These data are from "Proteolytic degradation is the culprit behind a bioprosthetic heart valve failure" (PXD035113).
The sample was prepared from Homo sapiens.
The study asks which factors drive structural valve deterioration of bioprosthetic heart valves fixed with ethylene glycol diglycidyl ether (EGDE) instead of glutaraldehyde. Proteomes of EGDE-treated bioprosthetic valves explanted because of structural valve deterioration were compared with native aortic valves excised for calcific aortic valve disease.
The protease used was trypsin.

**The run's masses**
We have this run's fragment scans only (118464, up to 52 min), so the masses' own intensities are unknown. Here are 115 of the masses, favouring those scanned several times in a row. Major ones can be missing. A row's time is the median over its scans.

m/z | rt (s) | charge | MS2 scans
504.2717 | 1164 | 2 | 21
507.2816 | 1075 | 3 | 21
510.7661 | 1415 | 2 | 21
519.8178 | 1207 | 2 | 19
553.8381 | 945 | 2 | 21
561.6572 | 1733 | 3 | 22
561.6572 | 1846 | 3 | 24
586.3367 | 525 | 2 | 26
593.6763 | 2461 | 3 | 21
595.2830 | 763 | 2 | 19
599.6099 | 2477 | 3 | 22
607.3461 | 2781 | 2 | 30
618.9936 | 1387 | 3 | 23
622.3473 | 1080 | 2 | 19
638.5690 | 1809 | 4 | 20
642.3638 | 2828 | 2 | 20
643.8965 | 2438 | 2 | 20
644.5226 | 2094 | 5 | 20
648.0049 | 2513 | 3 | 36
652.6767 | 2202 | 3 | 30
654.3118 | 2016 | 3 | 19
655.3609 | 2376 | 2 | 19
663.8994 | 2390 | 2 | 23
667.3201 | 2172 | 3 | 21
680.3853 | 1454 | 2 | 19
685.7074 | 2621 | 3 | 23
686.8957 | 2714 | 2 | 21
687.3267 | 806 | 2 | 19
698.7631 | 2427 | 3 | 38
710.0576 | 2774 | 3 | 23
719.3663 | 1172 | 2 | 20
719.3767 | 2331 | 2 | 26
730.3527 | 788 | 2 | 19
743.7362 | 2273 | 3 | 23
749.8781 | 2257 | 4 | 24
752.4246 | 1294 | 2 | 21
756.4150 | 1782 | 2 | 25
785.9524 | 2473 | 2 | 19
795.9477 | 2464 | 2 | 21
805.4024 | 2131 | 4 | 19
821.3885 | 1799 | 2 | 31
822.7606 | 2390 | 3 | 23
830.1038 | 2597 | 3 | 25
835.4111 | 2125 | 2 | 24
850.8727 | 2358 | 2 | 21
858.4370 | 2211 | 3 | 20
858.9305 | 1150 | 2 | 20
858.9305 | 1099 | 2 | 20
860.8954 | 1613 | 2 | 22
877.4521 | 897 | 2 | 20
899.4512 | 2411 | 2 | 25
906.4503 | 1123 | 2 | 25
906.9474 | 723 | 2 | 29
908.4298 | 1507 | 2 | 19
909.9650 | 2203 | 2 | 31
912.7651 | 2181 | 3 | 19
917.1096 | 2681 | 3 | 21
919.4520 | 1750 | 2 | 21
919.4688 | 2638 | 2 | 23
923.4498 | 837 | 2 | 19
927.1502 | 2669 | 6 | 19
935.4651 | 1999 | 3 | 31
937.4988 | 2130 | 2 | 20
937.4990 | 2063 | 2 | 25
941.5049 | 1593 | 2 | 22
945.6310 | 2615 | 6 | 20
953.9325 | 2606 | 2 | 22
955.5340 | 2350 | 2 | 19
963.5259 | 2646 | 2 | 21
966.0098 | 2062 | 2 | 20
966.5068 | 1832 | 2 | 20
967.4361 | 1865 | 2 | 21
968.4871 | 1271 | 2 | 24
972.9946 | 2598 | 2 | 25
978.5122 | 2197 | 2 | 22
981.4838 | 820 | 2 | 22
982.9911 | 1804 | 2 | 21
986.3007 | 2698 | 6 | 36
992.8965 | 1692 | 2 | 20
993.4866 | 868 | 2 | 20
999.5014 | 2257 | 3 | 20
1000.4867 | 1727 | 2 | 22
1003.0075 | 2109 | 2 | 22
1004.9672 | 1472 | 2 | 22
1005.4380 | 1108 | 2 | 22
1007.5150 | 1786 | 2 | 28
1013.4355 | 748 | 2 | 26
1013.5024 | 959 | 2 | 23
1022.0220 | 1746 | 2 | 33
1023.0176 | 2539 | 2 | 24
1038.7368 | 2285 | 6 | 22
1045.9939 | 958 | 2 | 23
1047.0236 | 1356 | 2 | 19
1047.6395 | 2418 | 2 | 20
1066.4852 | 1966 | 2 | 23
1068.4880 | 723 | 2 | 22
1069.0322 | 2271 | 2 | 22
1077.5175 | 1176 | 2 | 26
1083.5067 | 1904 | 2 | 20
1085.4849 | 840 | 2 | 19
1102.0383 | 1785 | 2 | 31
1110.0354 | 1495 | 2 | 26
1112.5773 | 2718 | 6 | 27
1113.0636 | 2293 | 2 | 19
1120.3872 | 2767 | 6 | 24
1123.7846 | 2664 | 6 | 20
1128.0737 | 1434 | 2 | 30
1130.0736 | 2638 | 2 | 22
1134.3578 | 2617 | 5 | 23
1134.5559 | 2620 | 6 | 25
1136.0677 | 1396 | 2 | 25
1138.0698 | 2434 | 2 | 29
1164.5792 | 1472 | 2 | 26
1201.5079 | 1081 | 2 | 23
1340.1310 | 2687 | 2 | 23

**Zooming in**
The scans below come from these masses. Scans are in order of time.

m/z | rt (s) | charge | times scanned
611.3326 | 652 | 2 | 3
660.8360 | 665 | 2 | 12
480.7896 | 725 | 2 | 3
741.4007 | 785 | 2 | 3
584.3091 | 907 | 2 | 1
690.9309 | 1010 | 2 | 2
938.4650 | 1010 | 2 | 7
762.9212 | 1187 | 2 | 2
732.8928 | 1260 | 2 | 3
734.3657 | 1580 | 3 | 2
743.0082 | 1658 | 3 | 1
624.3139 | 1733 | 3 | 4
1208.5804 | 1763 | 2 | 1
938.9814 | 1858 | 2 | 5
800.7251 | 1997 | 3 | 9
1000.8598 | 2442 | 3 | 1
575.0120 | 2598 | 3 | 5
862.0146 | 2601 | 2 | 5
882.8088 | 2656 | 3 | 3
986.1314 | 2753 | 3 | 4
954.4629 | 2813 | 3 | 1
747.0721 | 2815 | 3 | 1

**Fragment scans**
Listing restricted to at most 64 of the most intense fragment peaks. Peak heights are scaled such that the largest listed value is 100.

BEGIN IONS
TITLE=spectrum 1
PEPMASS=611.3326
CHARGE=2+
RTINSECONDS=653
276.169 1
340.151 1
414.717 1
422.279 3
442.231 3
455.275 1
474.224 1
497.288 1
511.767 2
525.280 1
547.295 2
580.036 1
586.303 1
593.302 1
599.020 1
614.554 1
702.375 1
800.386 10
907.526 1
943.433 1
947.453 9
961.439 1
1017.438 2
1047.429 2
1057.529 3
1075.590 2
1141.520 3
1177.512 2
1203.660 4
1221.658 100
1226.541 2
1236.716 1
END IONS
Peaks accounted for: nothing assigned
Ranked matches: none found

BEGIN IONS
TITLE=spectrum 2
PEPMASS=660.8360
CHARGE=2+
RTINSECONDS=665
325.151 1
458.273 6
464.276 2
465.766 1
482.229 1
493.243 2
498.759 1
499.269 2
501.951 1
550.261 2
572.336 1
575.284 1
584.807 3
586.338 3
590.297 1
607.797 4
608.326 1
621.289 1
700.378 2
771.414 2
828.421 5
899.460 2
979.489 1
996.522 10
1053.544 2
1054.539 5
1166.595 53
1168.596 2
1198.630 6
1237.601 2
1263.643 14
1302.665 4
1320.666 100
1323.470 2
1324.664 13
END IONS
Peaks accounted for: y4+ 458.273, y6+ +GA 586.338, y7+ +N 700.378, y8+ +A 771.414, y9+ +G 828.421, y10+ +A 899.460, y11+ +P 996.522, y11++ 498.759, y12+ +G 1053.544, y13+ +P[+15.9949] 1166.595, y14+ +P 1263.643, b4+ 325.151, b6+ +PA 493.243, b7+ +G 550.261, b8+ +A 621.289, y11-NH3+ 979.489, y13-NH3++ 575.284, precursor+ 1320.666
Ranked matches:
#1 GPP[+15.9949]GPAGANGAP[+15.9949]GLR | 75%

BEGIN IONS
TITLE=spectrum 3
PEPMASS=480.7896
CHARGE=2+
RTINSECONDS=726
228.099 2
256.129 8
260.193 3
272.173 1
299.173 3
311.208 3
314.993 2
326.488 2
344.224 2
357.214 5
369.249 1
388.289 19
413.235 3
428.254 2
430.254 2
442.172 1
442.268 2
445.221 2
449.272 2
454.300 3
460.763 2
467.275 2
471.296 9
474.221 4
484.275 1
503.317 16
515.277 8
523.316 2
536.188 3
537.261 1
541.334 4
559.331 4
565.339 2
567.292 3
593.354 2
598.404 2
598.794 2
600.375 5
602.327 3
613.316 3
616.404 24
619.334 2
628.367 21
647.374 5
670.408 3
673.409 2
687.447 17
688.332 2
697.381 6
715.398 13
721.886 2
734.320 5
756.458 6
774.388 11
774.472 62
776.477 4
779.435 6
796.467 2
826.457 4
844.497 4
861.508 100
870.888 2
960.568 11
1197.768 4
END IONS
Peaks accounted for: y2+ +LK 260.193, y3+ +K 388.289, y4+ +D 503.317, y5+ +L 616.404, y6+ +A 687.447, y6++ 344.224, y7+ +S 774.472, y8+ +S 861.508, y5-H2O+ 598.404, y6-NH3+ 670.408, y7-H2O+ 756.458, b3-H2O+ 256.129, b8-H2O+ 796.467, precursor+ 960.568, int(LDK) 357.214, int(ALDK) 428.254
Ranked matches:
#1 VSSALDKLK | 99%

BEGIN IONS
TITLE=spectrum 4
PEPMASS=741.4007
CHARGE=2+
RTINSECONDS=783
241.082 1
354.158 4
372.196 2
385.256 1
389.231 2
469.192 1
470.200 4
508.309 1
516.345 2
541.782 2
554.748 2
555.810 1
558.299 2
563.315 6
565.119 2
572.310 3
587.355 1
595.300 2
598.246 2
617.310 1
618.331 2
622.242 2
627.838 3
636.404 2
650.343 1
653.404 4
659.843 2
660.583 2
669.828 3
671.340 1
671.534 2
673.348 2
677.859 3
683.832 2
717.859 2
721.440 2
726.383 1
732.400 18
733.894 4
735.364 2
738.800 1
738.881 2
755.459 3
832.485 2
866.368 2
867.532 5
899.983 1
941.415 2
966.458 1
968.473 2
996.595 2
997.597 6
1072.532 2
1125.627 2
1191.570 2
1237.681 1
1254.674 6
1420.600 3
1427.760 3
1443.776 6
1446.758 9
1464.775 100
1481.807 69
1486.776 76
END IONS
Peaks accounted for: y4+ 516.345, y5+ +H 653.404, y7+ +LT 867.532, y8+ +E 996.595, y9+ +E 1125.627, y9++ 563.315, y10+ +E 1254.674, y10++ 627.838, b8+ 966.458, y3-H2O+ 385.256, b4-NH3+ 469.192, b5-NH3+ 598.246, b10-H2O++ 595.300, b11-NH3++ 659.843, precursor-H2O++ 732.400
Ranked matches:
#1 QVEEELTHLQKK | 90%

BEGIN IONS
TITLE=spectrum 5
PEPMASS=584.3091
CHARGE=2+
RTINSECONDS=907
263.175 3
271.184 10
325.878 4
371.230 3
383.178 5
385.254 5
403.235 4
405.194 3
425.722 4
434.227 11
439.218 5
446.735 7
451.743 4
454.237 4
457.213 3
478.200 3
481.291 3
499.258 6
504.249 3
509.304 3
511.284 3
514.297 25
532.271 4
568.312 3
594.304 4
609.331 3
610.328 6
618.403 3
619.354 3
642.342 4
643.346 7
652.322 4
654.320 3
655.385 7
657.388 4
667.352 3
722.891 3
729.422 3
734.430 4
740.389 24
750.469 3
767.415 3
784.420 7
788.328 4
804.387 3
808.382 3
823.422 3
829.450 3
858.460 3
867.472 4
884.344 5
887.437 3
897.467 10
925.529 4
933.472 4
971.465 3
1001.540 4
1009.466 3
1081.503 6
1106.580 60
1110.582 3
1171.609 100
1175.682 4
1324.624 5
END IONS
Peaks accounted for: y4+ 514.297, b4+ 454.237, b6+ +EA 654.320, b7+ +I 767.415, y5-NH3+ 568.312, y9-NH3++ 511.284
Ranked matches:
#1 EAPREAIPER | 35%

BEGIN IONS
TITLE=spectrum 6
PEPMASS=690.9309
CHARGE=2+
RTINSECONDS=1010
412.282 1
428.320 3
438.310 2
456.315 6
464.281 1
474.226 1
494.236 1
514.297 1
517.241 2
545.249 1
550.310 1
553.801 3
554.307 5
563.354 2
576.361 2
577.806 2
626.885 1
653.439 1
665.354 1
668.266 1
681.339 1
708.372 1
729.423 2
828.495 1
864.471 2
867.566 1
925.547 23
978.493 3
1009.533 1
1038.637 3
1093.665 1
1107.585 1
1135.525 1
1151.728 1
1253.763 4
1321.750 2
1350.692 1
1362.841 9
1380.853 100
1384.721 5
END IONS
Peaks accounted for: y4+ 514.297, y6+ +SK 729.423, y7+ +V 828.495, y8+ +P 925.547, y9+ +L 1038.637, y10+ +L 1151.728, y10++ 576.361, y11++ +T 626.885, b4+ 456.315, b8+ 867.566, b10+ +PE 1093.665, b4-H2O+ 438.310, a4+ 428.320, precursor+ 1380.853
Ranked matches:
#1 KTLLPVSKPEIR | 99%

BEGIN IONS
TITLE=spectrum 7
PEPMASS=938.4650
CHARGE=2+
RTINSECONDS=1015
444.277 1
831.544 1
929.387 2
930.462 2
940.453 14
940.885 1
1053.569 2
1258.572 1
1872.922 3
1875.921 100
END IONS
Peaks accounted for: y4+ 444.277, y10+ 1053.569, b11+ 1258.572, precursor+ 1875.921
Ranked matches:
#1 VYAC[+57.0215]EVTHQGLSSPVTK | 60%

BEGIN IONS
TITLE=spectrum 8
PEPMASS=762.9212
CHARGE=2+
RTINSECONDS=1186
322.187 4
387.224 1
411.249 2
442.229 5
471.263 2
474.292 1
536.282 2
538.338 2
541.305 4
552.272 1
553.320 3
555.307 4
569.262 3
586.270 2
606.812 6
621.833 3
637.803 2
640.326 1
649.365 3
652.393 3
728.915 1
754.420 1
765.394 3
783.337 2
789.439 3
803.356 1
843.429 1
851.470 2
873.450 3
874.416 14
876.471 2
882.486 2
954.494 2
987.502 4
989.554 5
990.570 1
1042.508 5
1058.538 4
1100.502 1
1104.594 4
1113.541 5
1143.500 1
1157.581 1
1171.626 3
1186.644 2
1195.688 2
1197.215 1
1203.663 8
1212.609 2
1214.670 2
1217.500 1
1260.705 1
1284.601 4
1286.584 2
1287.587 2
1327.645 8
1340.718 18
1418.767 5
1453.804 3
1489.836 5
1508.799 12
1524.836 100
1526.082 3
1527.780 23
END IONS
Peaks accounted for: y4+ 538.338, y5+ +N 652.393, y6+ +H 789.439, y7+ +S 876.471, y8+ +L 989.554, y9+ +D 1104.594, y10+ +V 1203.663, y11+ +H 1340.718, y12+ +L 1453.804, b3+ +ALH 322.187, b5+ +VD 536.282, b6+ +L 649.365, b8+ +SH 873.450, b9+ +N 987.502, y10-NH3+ 1186.644, precursor-NH3++ 754.420, precursor+ 1524.836
Ranked matches:
#1 ALHVDLSHNLIHR | 99%

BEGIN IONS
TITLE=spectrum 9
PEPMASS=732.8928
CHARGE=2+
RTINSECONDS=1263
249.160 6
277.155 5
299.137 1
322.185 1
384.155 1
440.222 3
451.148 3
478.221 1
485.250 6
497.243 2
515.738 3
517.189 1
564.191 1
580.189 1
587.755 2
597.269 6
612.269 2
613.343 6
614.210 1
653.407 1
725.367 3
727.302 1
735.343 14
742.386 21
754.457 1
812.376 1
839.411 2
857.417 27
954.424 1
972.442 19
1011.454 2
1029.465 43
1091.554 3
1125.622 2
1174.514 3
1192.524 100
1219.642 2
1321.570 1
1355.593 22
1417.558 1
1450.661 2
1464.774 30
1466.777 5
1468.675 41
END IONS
Peaks accounted for: y5+ 653.407, y6+ +T 754.457, y9+ +EEL 1125.622, b7+ 812.376, precursor+ 1464.774
Ranked matches:
#1 [-17.0265]-QVEEELTHLQKK | 90%

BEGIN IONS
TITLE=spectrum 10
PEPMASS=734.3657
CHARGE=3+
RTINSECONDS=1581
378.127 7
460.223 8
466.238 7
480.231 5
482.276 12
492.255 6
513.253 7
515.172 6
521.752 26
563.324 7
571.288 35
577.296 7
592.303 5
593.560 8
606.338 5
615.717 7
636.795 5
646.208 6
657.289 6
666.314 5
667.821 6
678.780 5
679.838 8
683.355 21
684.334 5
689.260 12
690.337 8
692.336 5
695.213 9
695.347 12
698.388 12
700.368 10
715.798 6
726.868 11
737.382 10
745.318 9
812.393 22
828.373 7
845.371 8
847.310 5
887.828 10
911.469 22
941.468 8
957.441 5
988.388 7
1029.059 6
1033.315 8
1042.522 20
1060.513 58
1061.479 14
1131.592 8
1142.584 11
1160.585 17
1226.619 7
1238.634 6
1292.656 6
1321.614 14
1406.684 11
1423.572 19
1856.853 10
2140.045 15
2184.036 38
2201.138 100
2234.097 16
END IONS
Peaks accounted for: y4+ 482.276, y6+ +NS 683.355, y7+ +E 812.393, y8+ +V 911.469, y9+ +M 1042.522, y9++ 521.752, y10++ +V 571.288, b6+ 745.318, b8++ +TI 480.231, b9+ +T 1060.513, b12++ +VMV 695.347, b16+ 1856.853, b17++ +G 957.441, y9-NH3++ 513.253, b7-H2O+ 828.373, b8-H2O+ 941.468, b11-H2O++ 636.795
Ranked matches:
#1 [+57.0215]-MRPSTDTITVMVENSHGLR | 30%
#2 MRPSTD[+57.0215]TITVMVENSHGLR | 15%
#3 M[+57.0215]RPSTDTITVMVENSHGLR | 15%
Positional isomers that this scan does not fully resolve.

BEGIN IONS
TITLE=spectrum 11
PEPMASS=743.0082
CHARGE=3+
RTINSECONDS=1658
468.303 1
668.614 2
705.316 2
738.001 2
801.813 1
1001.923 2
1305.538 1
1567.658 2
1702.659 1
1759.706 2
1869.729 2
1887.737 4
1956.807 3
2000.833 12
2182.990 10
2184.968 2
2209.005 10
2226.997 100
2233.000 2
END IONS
Peaks accounted for: nothing assigned
Ranked matches: not identified

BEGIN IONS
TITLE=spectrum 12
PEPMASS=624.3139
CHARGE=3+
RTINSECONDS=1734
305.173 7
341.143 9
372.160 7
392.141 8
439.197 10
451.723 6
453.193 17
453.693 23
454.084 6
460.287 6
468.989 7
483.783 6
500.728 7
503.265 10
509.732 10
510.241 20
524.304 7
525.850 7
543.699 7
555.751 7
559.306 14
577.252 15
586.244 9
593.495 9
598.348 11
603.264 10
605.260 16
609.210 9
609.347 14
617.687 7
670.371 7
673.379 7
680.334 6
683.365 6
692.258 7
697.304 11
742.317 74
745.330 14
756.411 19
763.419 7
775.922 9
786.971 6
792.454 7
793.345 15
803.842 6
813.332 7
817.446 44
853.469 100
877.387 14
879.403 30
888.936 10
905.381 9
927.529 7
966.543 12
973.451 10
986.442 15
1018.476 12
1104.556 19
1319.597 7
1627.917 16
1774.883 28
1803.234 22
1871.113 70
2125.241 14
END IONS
Peaks accounted for: y5+ 609.347, y5++ 305.173, y6+ +F 756.411, y7+ +P 853.469, y8+ +L 966.543, y8++ 483.783, b3+ +PQD 341.143, b5+ +TY 605.260, b6+ +H 742.317, b7+ +Y 905.381, b7++ 453.193, b8+ +L 1018.476, b8++ 509.732, b8-H2O++ 500.728, a7+ 877.387
Ranked matches:
#1 PQDTYHYLPFSLPHR | 99%

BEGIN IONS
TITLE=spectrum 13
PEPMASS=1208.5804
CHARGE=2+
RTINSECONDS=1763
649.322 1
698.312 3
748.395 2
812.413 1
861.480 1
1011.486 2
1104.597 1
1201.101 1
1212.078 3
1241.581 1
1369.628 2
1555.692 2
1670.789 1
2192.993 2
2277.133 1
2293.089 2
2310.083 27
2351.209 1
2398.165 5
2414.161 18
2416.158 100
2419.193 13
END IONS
Peaks accounted for: y6+ 698.312, y9+ +AEI 1011.486, y11+ +TE 1241.581, y13+ +GA 1369.628, y15+ +GE 1555.692, b6+ 649.322, b7+ +V 748.395, b8+ +L 861.480, precursor+ 2416.158
Ranked matches:
#1 M[+15.9949]TVSTLVLGEGATEAEISM[+15.9949]TSTR | 90%

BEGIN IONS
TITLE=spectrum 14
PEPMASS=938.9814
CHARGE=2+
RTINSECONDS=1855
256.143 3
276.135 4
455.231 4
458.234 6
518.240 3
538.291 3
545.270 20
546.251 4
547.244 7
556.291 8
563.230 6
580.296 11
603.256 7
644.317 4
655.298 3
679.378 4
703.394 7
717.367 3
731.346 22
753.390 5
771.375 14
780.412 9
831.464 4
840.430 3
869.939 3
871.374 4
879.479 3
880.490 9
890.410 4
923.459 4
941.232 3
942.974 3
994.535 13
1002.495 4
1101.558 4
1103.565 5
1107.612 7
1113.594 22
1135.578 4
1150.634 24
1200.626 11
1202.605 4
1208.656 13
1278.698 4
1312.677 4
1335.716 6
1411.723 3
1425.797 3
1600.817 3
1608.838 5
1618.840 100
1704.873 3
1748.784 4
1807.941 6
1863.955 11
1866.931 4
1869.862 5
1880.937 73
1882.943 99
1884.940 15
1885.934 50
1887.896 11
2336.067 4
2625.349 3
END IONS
Peaks accounted for: y6+ 580.296, y8+ +TV 780.412, y9+ +V 879.479, y12+ +GTL 1150.634, y13+ +Q 1278.698, y14+ +G 1335.716
Ranked matches:
#1 FAHWGQGTLVTVSSASTK | 70%

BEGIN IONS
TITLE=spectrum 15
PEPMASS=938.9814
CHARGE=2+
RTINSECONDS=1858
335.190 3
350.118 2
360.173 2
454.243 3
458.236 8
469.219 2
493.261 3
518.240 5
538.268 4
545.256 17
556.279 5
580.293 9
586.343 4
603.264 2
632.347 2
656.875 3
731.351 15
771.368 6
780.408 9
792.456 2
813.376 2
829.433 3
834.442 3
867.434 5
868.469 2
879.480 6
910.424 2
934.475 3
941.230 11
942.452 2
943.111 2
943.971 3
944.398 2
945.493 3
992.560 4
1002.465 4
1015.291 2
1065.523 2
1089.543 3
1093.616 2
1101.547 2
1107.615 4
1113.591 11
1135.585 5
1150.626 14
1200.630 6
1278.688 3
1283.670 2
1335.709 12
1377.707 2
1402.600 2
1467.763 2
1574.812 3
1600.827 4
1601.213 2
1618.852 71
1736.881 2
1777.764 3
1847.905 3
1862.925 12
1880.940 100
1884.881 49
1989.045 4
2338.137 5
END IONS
Peaks accounted for: y3+ +STK 335.190, y5+ +SA 493.261, y6+ +S 580.293, y8+ +TV 780.408, y9+ +V 879.480, y10+ +L 992.560, y11+ +T 1093.616, y12+ +G 1150.626, y13+ +Q 1278.688, y14+ +G 1335.709
Ranked matches:
#1 FAHWGQGTLVTVSSASTK | 90%

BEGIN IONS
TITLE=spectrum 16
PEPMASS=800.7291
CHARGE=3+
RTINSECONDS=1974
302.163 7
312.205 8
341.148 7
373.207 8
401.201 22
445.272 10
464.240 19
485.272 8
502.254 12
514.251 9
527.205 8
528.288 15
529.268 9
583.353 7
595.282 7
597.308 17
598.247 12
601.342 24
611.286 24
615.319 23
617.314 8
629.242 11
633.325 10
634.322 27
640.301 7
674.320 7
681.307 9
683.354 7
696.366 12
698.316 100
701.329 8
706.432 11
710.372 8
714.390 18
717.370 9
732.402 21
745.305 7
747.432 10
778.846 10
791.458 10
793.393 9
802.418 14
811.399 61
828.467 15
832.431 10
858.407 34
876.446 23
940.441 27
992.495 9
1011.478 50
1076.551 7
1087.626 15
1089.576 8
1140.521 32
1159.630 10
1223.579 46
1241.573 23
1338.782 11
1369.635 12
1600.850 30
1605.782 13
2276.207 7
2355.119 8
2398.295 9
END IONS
Against scan 13, the neutral mass is about 15.98 Da lighter. Recurring here: that scan's y6+, y9+, y11+ and y13+. Moved by the same mass: scan 13's b7+ to 732.402.
Peaks accounted for: y4+ 464.240, y5+ +M[+15.9949] 611.286, y6+ +S 698.316, y7+ +I 811.399, y8+ +E 940.441, y9+ +A 1011.478, y10+ +E 1140.521, y11+ +T 1241.573, y13+ +GA 1369.635, b6+ 633.325, b7+ +V 732.402, y6-NH3++ 341.148, y7-H2O+ 793.393, y8-CH4SO+ 876.446, y11-H2O+ 1223.579, b6-H2O+ 615.319, b7-H2O+ 714.390, int(AEIS) 401.201
Ranked matches:
#1 MTVSTLVLGEGATEAEISM[+15.9949]TSTR | 99%

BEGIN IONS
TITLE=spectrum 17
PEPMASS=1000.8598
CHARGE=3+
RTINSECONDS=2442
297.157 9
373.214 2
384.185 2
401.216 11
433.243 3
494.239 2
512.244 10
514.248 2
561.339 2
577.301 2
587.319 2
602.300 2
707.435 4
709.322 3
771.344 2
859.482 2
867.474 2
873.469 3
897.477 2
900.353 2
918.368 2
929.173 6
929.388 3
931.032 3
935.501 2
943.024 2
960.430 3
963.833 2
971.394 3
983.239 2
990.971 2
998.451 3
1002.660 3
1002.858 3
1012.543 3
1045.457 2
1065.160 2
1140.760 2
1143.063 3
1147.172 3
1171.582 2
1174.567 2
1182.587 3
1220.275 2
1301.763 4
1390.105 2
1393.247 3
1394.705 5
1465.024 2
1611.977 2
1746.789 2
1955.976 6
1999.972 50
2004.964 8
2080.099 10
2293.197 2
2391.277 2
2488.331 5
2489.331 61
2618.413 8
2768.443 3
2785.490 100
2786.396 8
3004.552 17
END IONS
Peaks accounted for: y7+ 859.482, y10+ +AHD 1182.587, y18+ 2080.099, y20+ +NV 2293.197, y22+ +PV 2489.331, y25+ +PAQ 2785.490, y25++ 1393.247, b4+ 384.185, b5+ +Q 512.244, y25-NH3+ 2768.443, b5-H2O+ 494.239, int(QPA) 297.157, int(WIT) 401.216
Ranked matches:
#1 SQPAQPVNVGLVDWITLAHDHYTIAVR | 90%

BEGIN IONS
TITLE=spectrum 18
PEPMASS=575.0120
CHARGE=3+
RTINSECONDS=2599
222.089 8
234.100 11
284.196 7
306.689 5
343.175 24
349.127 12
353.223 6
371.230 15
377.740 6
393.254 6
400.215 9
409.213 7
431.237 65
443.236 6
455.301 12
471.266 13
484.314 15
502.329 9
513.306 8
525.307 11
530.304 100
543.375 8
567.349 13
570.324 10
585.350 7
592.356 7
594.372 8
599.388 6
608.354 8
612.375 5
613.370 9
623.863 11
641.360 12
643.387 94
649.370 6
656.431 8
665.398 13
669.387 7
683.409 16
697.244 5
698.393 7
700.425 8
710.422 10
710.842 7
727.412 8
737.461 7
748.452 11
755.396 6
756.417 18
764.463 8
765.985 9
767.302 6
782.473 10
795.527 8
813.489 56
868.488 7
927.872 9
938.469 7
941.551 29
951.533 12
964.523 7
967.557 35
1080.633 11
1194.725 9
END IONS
Peaks accounted for: y4+ 431.237, y5+ +V 530.304, y6+ +L 643.387, y8+ +GL 813.489, y9+ +Q 941.551, b4+ 371.230, b5+ +L 484.314, b6+ +Q 612.375, b7+ +A 683.409, b8+ +V 782.473, b10+ +QG 967.557, b11+ +L 1080.633, y3-NH3+ 343.175, b4-H2O+ 353.223, b7-H2O+ 665.398, b8-H2O+ 764.463, int(GLL) 284.196
Ranked matches:
#1 VLSALQAVQGLLVAQGR | 99%

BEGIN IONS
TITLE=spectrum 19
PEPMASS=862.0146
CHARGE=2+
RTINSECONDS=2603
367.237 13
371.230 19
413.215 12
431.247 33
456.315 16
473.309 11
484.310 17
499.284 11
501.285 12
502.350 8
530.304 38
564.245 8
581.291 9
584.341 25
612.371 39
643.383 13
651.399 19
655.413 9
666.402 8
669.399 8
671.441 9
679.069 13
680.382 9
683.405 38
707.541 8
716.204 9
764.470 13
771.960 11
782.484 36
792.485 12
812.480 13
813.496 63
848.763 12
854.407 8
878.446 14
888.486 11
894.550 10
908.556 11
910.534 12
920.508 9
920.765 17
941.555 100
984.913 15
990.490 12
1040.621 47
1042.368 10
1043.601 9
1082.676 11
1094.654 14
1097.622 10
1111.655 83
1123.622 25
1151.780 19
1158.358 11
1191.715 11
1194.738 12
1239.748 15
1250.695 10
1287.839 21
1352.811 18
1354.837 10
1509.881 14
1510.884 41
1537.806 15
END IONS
Same neutral mass as scan 18, in a different charge state and at about the same time. Shared peaks include scan 18's b5+, b6+, b7+, b8+, y5+, y6+, y8+ and y9+.
Peaks accounted for: y5+ 530.304, y6+ +L 643.383, y8+ +GL 813.496, y9+ +Q 941.555, y10+ +V 1040.621, y11+ +A 1111.655, y13+ +LQ 1352.811, y15+ +SA 1510.884, y16++ +L 812.480, b4+ 371.230, b5+ +L 484.310, b6+ +Q 612.371, b7+ +A 683.405, b8+ +V 782.484, b9+ +Q 910.534, b8-H2O+ 764.470, a5+ 456.315, a7+ 655.413
Ranked matches:
#1 VLSALQAVQGLLVAQGR | 99%

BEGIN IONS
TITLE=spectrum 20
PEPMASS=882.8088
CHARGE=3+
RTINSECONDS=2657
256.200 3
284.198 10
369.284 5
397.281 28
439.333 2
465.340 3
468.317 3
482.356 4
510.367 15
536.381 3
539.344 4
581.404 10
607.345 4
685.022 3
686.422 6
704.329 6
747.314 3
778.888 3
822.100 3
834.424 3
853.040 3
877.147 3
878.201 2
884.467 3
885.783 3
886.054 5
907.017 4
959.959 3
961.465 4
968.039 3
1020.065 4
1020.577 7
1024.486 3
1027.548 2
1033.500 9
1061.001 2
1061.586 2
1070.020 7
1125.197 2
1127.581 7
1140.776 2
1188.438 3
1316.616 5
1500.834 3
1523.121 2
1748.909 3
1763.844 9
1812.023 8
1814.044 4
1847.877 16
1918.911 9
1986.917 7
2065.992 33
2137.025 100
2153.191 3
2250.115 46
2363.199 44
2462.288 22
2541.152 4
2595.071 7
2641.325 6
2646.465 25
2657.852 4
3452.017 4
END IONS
Peaks accounted for: nothing assigned
Ranked matches: not identified

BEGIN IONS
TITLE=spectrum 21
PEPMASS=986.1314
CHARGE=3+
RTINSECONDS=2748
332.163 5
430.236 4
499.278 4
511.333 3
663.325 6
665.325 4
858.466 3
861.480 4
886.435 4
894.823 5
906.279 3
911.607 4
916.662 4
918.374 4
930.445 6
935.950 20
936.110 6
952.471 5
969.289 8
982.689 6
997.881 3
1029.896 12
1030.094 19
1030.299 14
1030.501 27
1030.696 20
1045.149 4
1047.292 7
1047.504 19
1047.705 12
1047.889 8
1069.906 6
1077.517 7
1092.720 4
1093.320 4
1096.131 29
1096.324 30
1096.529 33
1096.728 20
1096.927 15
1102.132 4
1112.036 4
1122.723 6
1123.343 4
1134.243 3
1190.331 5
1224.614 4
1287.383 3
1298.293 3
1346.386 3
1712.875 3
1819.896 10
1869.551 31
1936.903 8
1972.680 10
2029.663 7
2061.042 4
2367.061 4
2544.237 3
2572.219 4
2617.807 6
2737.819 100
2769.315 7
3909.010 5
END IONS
Peaks accounted for: nothing assigned
Ranked matches: no confident match

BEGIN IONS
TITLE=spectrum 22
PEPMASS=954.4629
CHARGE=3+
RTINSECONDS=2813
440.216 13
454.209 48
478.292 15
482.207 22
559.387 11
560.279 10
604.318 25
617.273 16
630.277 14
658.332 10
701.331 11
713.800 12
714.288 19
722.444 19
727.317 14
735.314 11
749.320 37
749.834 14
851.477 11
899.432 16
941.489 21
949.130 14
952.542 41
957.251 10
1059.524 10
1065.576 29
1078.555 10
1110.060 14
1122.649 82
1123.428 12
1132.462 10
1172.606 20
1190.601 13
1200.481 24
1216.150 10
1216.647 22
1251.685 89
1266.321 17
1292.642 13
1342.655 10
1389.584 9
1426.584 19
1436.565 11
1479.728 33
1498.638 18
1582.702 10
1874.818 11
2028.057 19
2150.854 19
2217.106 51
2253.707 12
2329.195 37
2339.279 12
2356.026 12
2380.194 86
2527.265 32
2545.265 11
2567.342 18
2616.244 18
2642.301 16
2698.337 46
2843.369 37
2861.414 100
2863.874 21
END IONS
Peaks accounted for: y5+ 559.387, y6+ +Y 722.444, y7+ +E 851.477, y8+ +T 952.542, y10+ +GL 1122.649, y11+ +E 1251.685, y20+ 2217.106, y21+ +Y 2380.194, y21++ 1190.601, y22+ +F 2527.265, y23++ +G 1292.642, y25+ +GG 2698.337, b5+ 482.207, b13+ 1426.584, b24+ 2616.244, b7-H2O+ 714.288, a5+ 454.209
Ranked matches:
#1 YGGGFYSTQDTINAIEGLTEYSLLVK with a sodium ion in place of a proton (+21.982 Da) (unlocalised) | 90%

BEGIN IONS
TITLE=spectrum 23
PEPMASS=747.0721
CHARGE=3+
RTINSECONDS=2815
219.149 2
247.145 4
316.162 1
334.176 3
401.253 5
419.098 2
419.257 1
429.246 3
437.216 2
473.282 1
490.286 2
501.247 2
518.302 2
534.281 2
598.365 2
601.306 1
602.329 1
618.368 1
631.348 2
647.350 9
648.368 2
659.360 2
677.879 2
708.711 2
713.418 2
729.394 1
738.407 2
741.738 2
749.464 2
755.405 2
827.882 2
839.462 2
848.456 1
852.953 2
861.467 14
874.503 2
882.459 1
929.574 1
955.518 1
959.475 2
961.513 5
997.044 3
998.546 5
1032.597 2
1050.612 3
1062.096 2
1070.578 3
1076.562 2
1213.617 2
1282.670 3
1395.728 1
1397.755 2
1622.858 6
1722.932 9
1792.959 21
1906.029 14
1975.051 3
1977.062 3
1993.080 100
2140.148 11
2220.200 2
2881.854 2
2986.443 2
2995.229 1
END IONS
Peaks accounted for: y6+ 647.350, y9+ +SQV 961.513, y13+ 1395.728, y15+ +NL 1622.858, y16++ +V 861.467, y17+ +A 1792.959, y18+ +L 1906.029, y19+ +S 1993.080, y19++ 997.044, y20+ +F 2140.148, y20++ 1070.578, b2+ +VF 247.145, b3+ +S 334.176, b5+ +LA 518.302, y7-NH3+ 729.394, y16-NH3++ 852.953, y19-H2O+ 1975.051, b3-H2O+ 316.162, b4-H2O+ 429.246, a2+ 219.149, int(QVLC[+57.0215]) 501.247
Ranked matches:
#1 VFSLAVNLIAIDSQVLC[+57.0215]GAVK and a sodium ion in place of a proton (+21.982 Da), position not fixed by the fragments | 90%

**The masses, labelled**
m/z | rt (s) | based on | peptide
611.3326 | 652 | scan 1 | not assigned
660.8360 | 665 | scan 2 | GPP[+15.9949]GPAGANGAP[+15.9949]GLR (uncertain)
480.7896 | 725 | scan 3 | VSSALDKLK
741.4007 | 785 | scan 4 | QVEEELTHLQKK
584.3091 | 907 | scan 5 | EAPREAIPER (only a guess)
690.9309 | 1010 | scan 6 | KTLLPVSKPEIR
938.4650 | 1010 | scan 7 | VYAC[+57.0215]EVTHQGLSSPVTK (uncertain)
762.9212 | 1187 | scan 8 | ALHVDLSHNLIHR
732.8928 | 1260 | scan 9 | [-17.0265]-QVEEELTHLQKK
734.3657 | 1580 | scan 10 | [+57.0215]-MRPSTDTITVMVENSHGLR (only a guess)
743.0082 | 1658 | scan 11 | not assigned
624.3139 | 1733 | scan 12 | PQDTYHYLPFSLPHR
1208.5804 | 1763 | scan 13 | M[+15.9949]TVSTLVLGEGATEAEISM[+15.9949]TSTR
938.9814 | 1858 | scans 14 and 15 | FAHWGQGTLVTVSSASTK
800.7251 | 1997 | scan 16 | MTVSTLVLGEGATEAEISM[+15.9949]TSTR
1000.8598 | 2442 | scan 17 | SQPAQPVNVGLVDWITLAHDHYTIAVR
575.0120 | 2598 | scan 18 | VLSALQAVQGLLVAQGR
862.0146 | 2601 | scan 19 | VLSALQAVQGLLVAQGR
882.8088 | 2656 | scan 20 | not assigned
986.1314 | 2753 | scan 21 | not assigned
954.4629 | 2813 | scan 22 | YGGGFYSTQDTINAIEGLTEYSLLVK and a sodium ion in place of a proton (+21.982 Da), position not fixed by the fragments
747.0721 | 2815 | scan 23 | VFSLAVNLIAIDSQVLC[+57.0215]GAVK plus a sodium ion in place of a proton (+21.982 Da), site not determined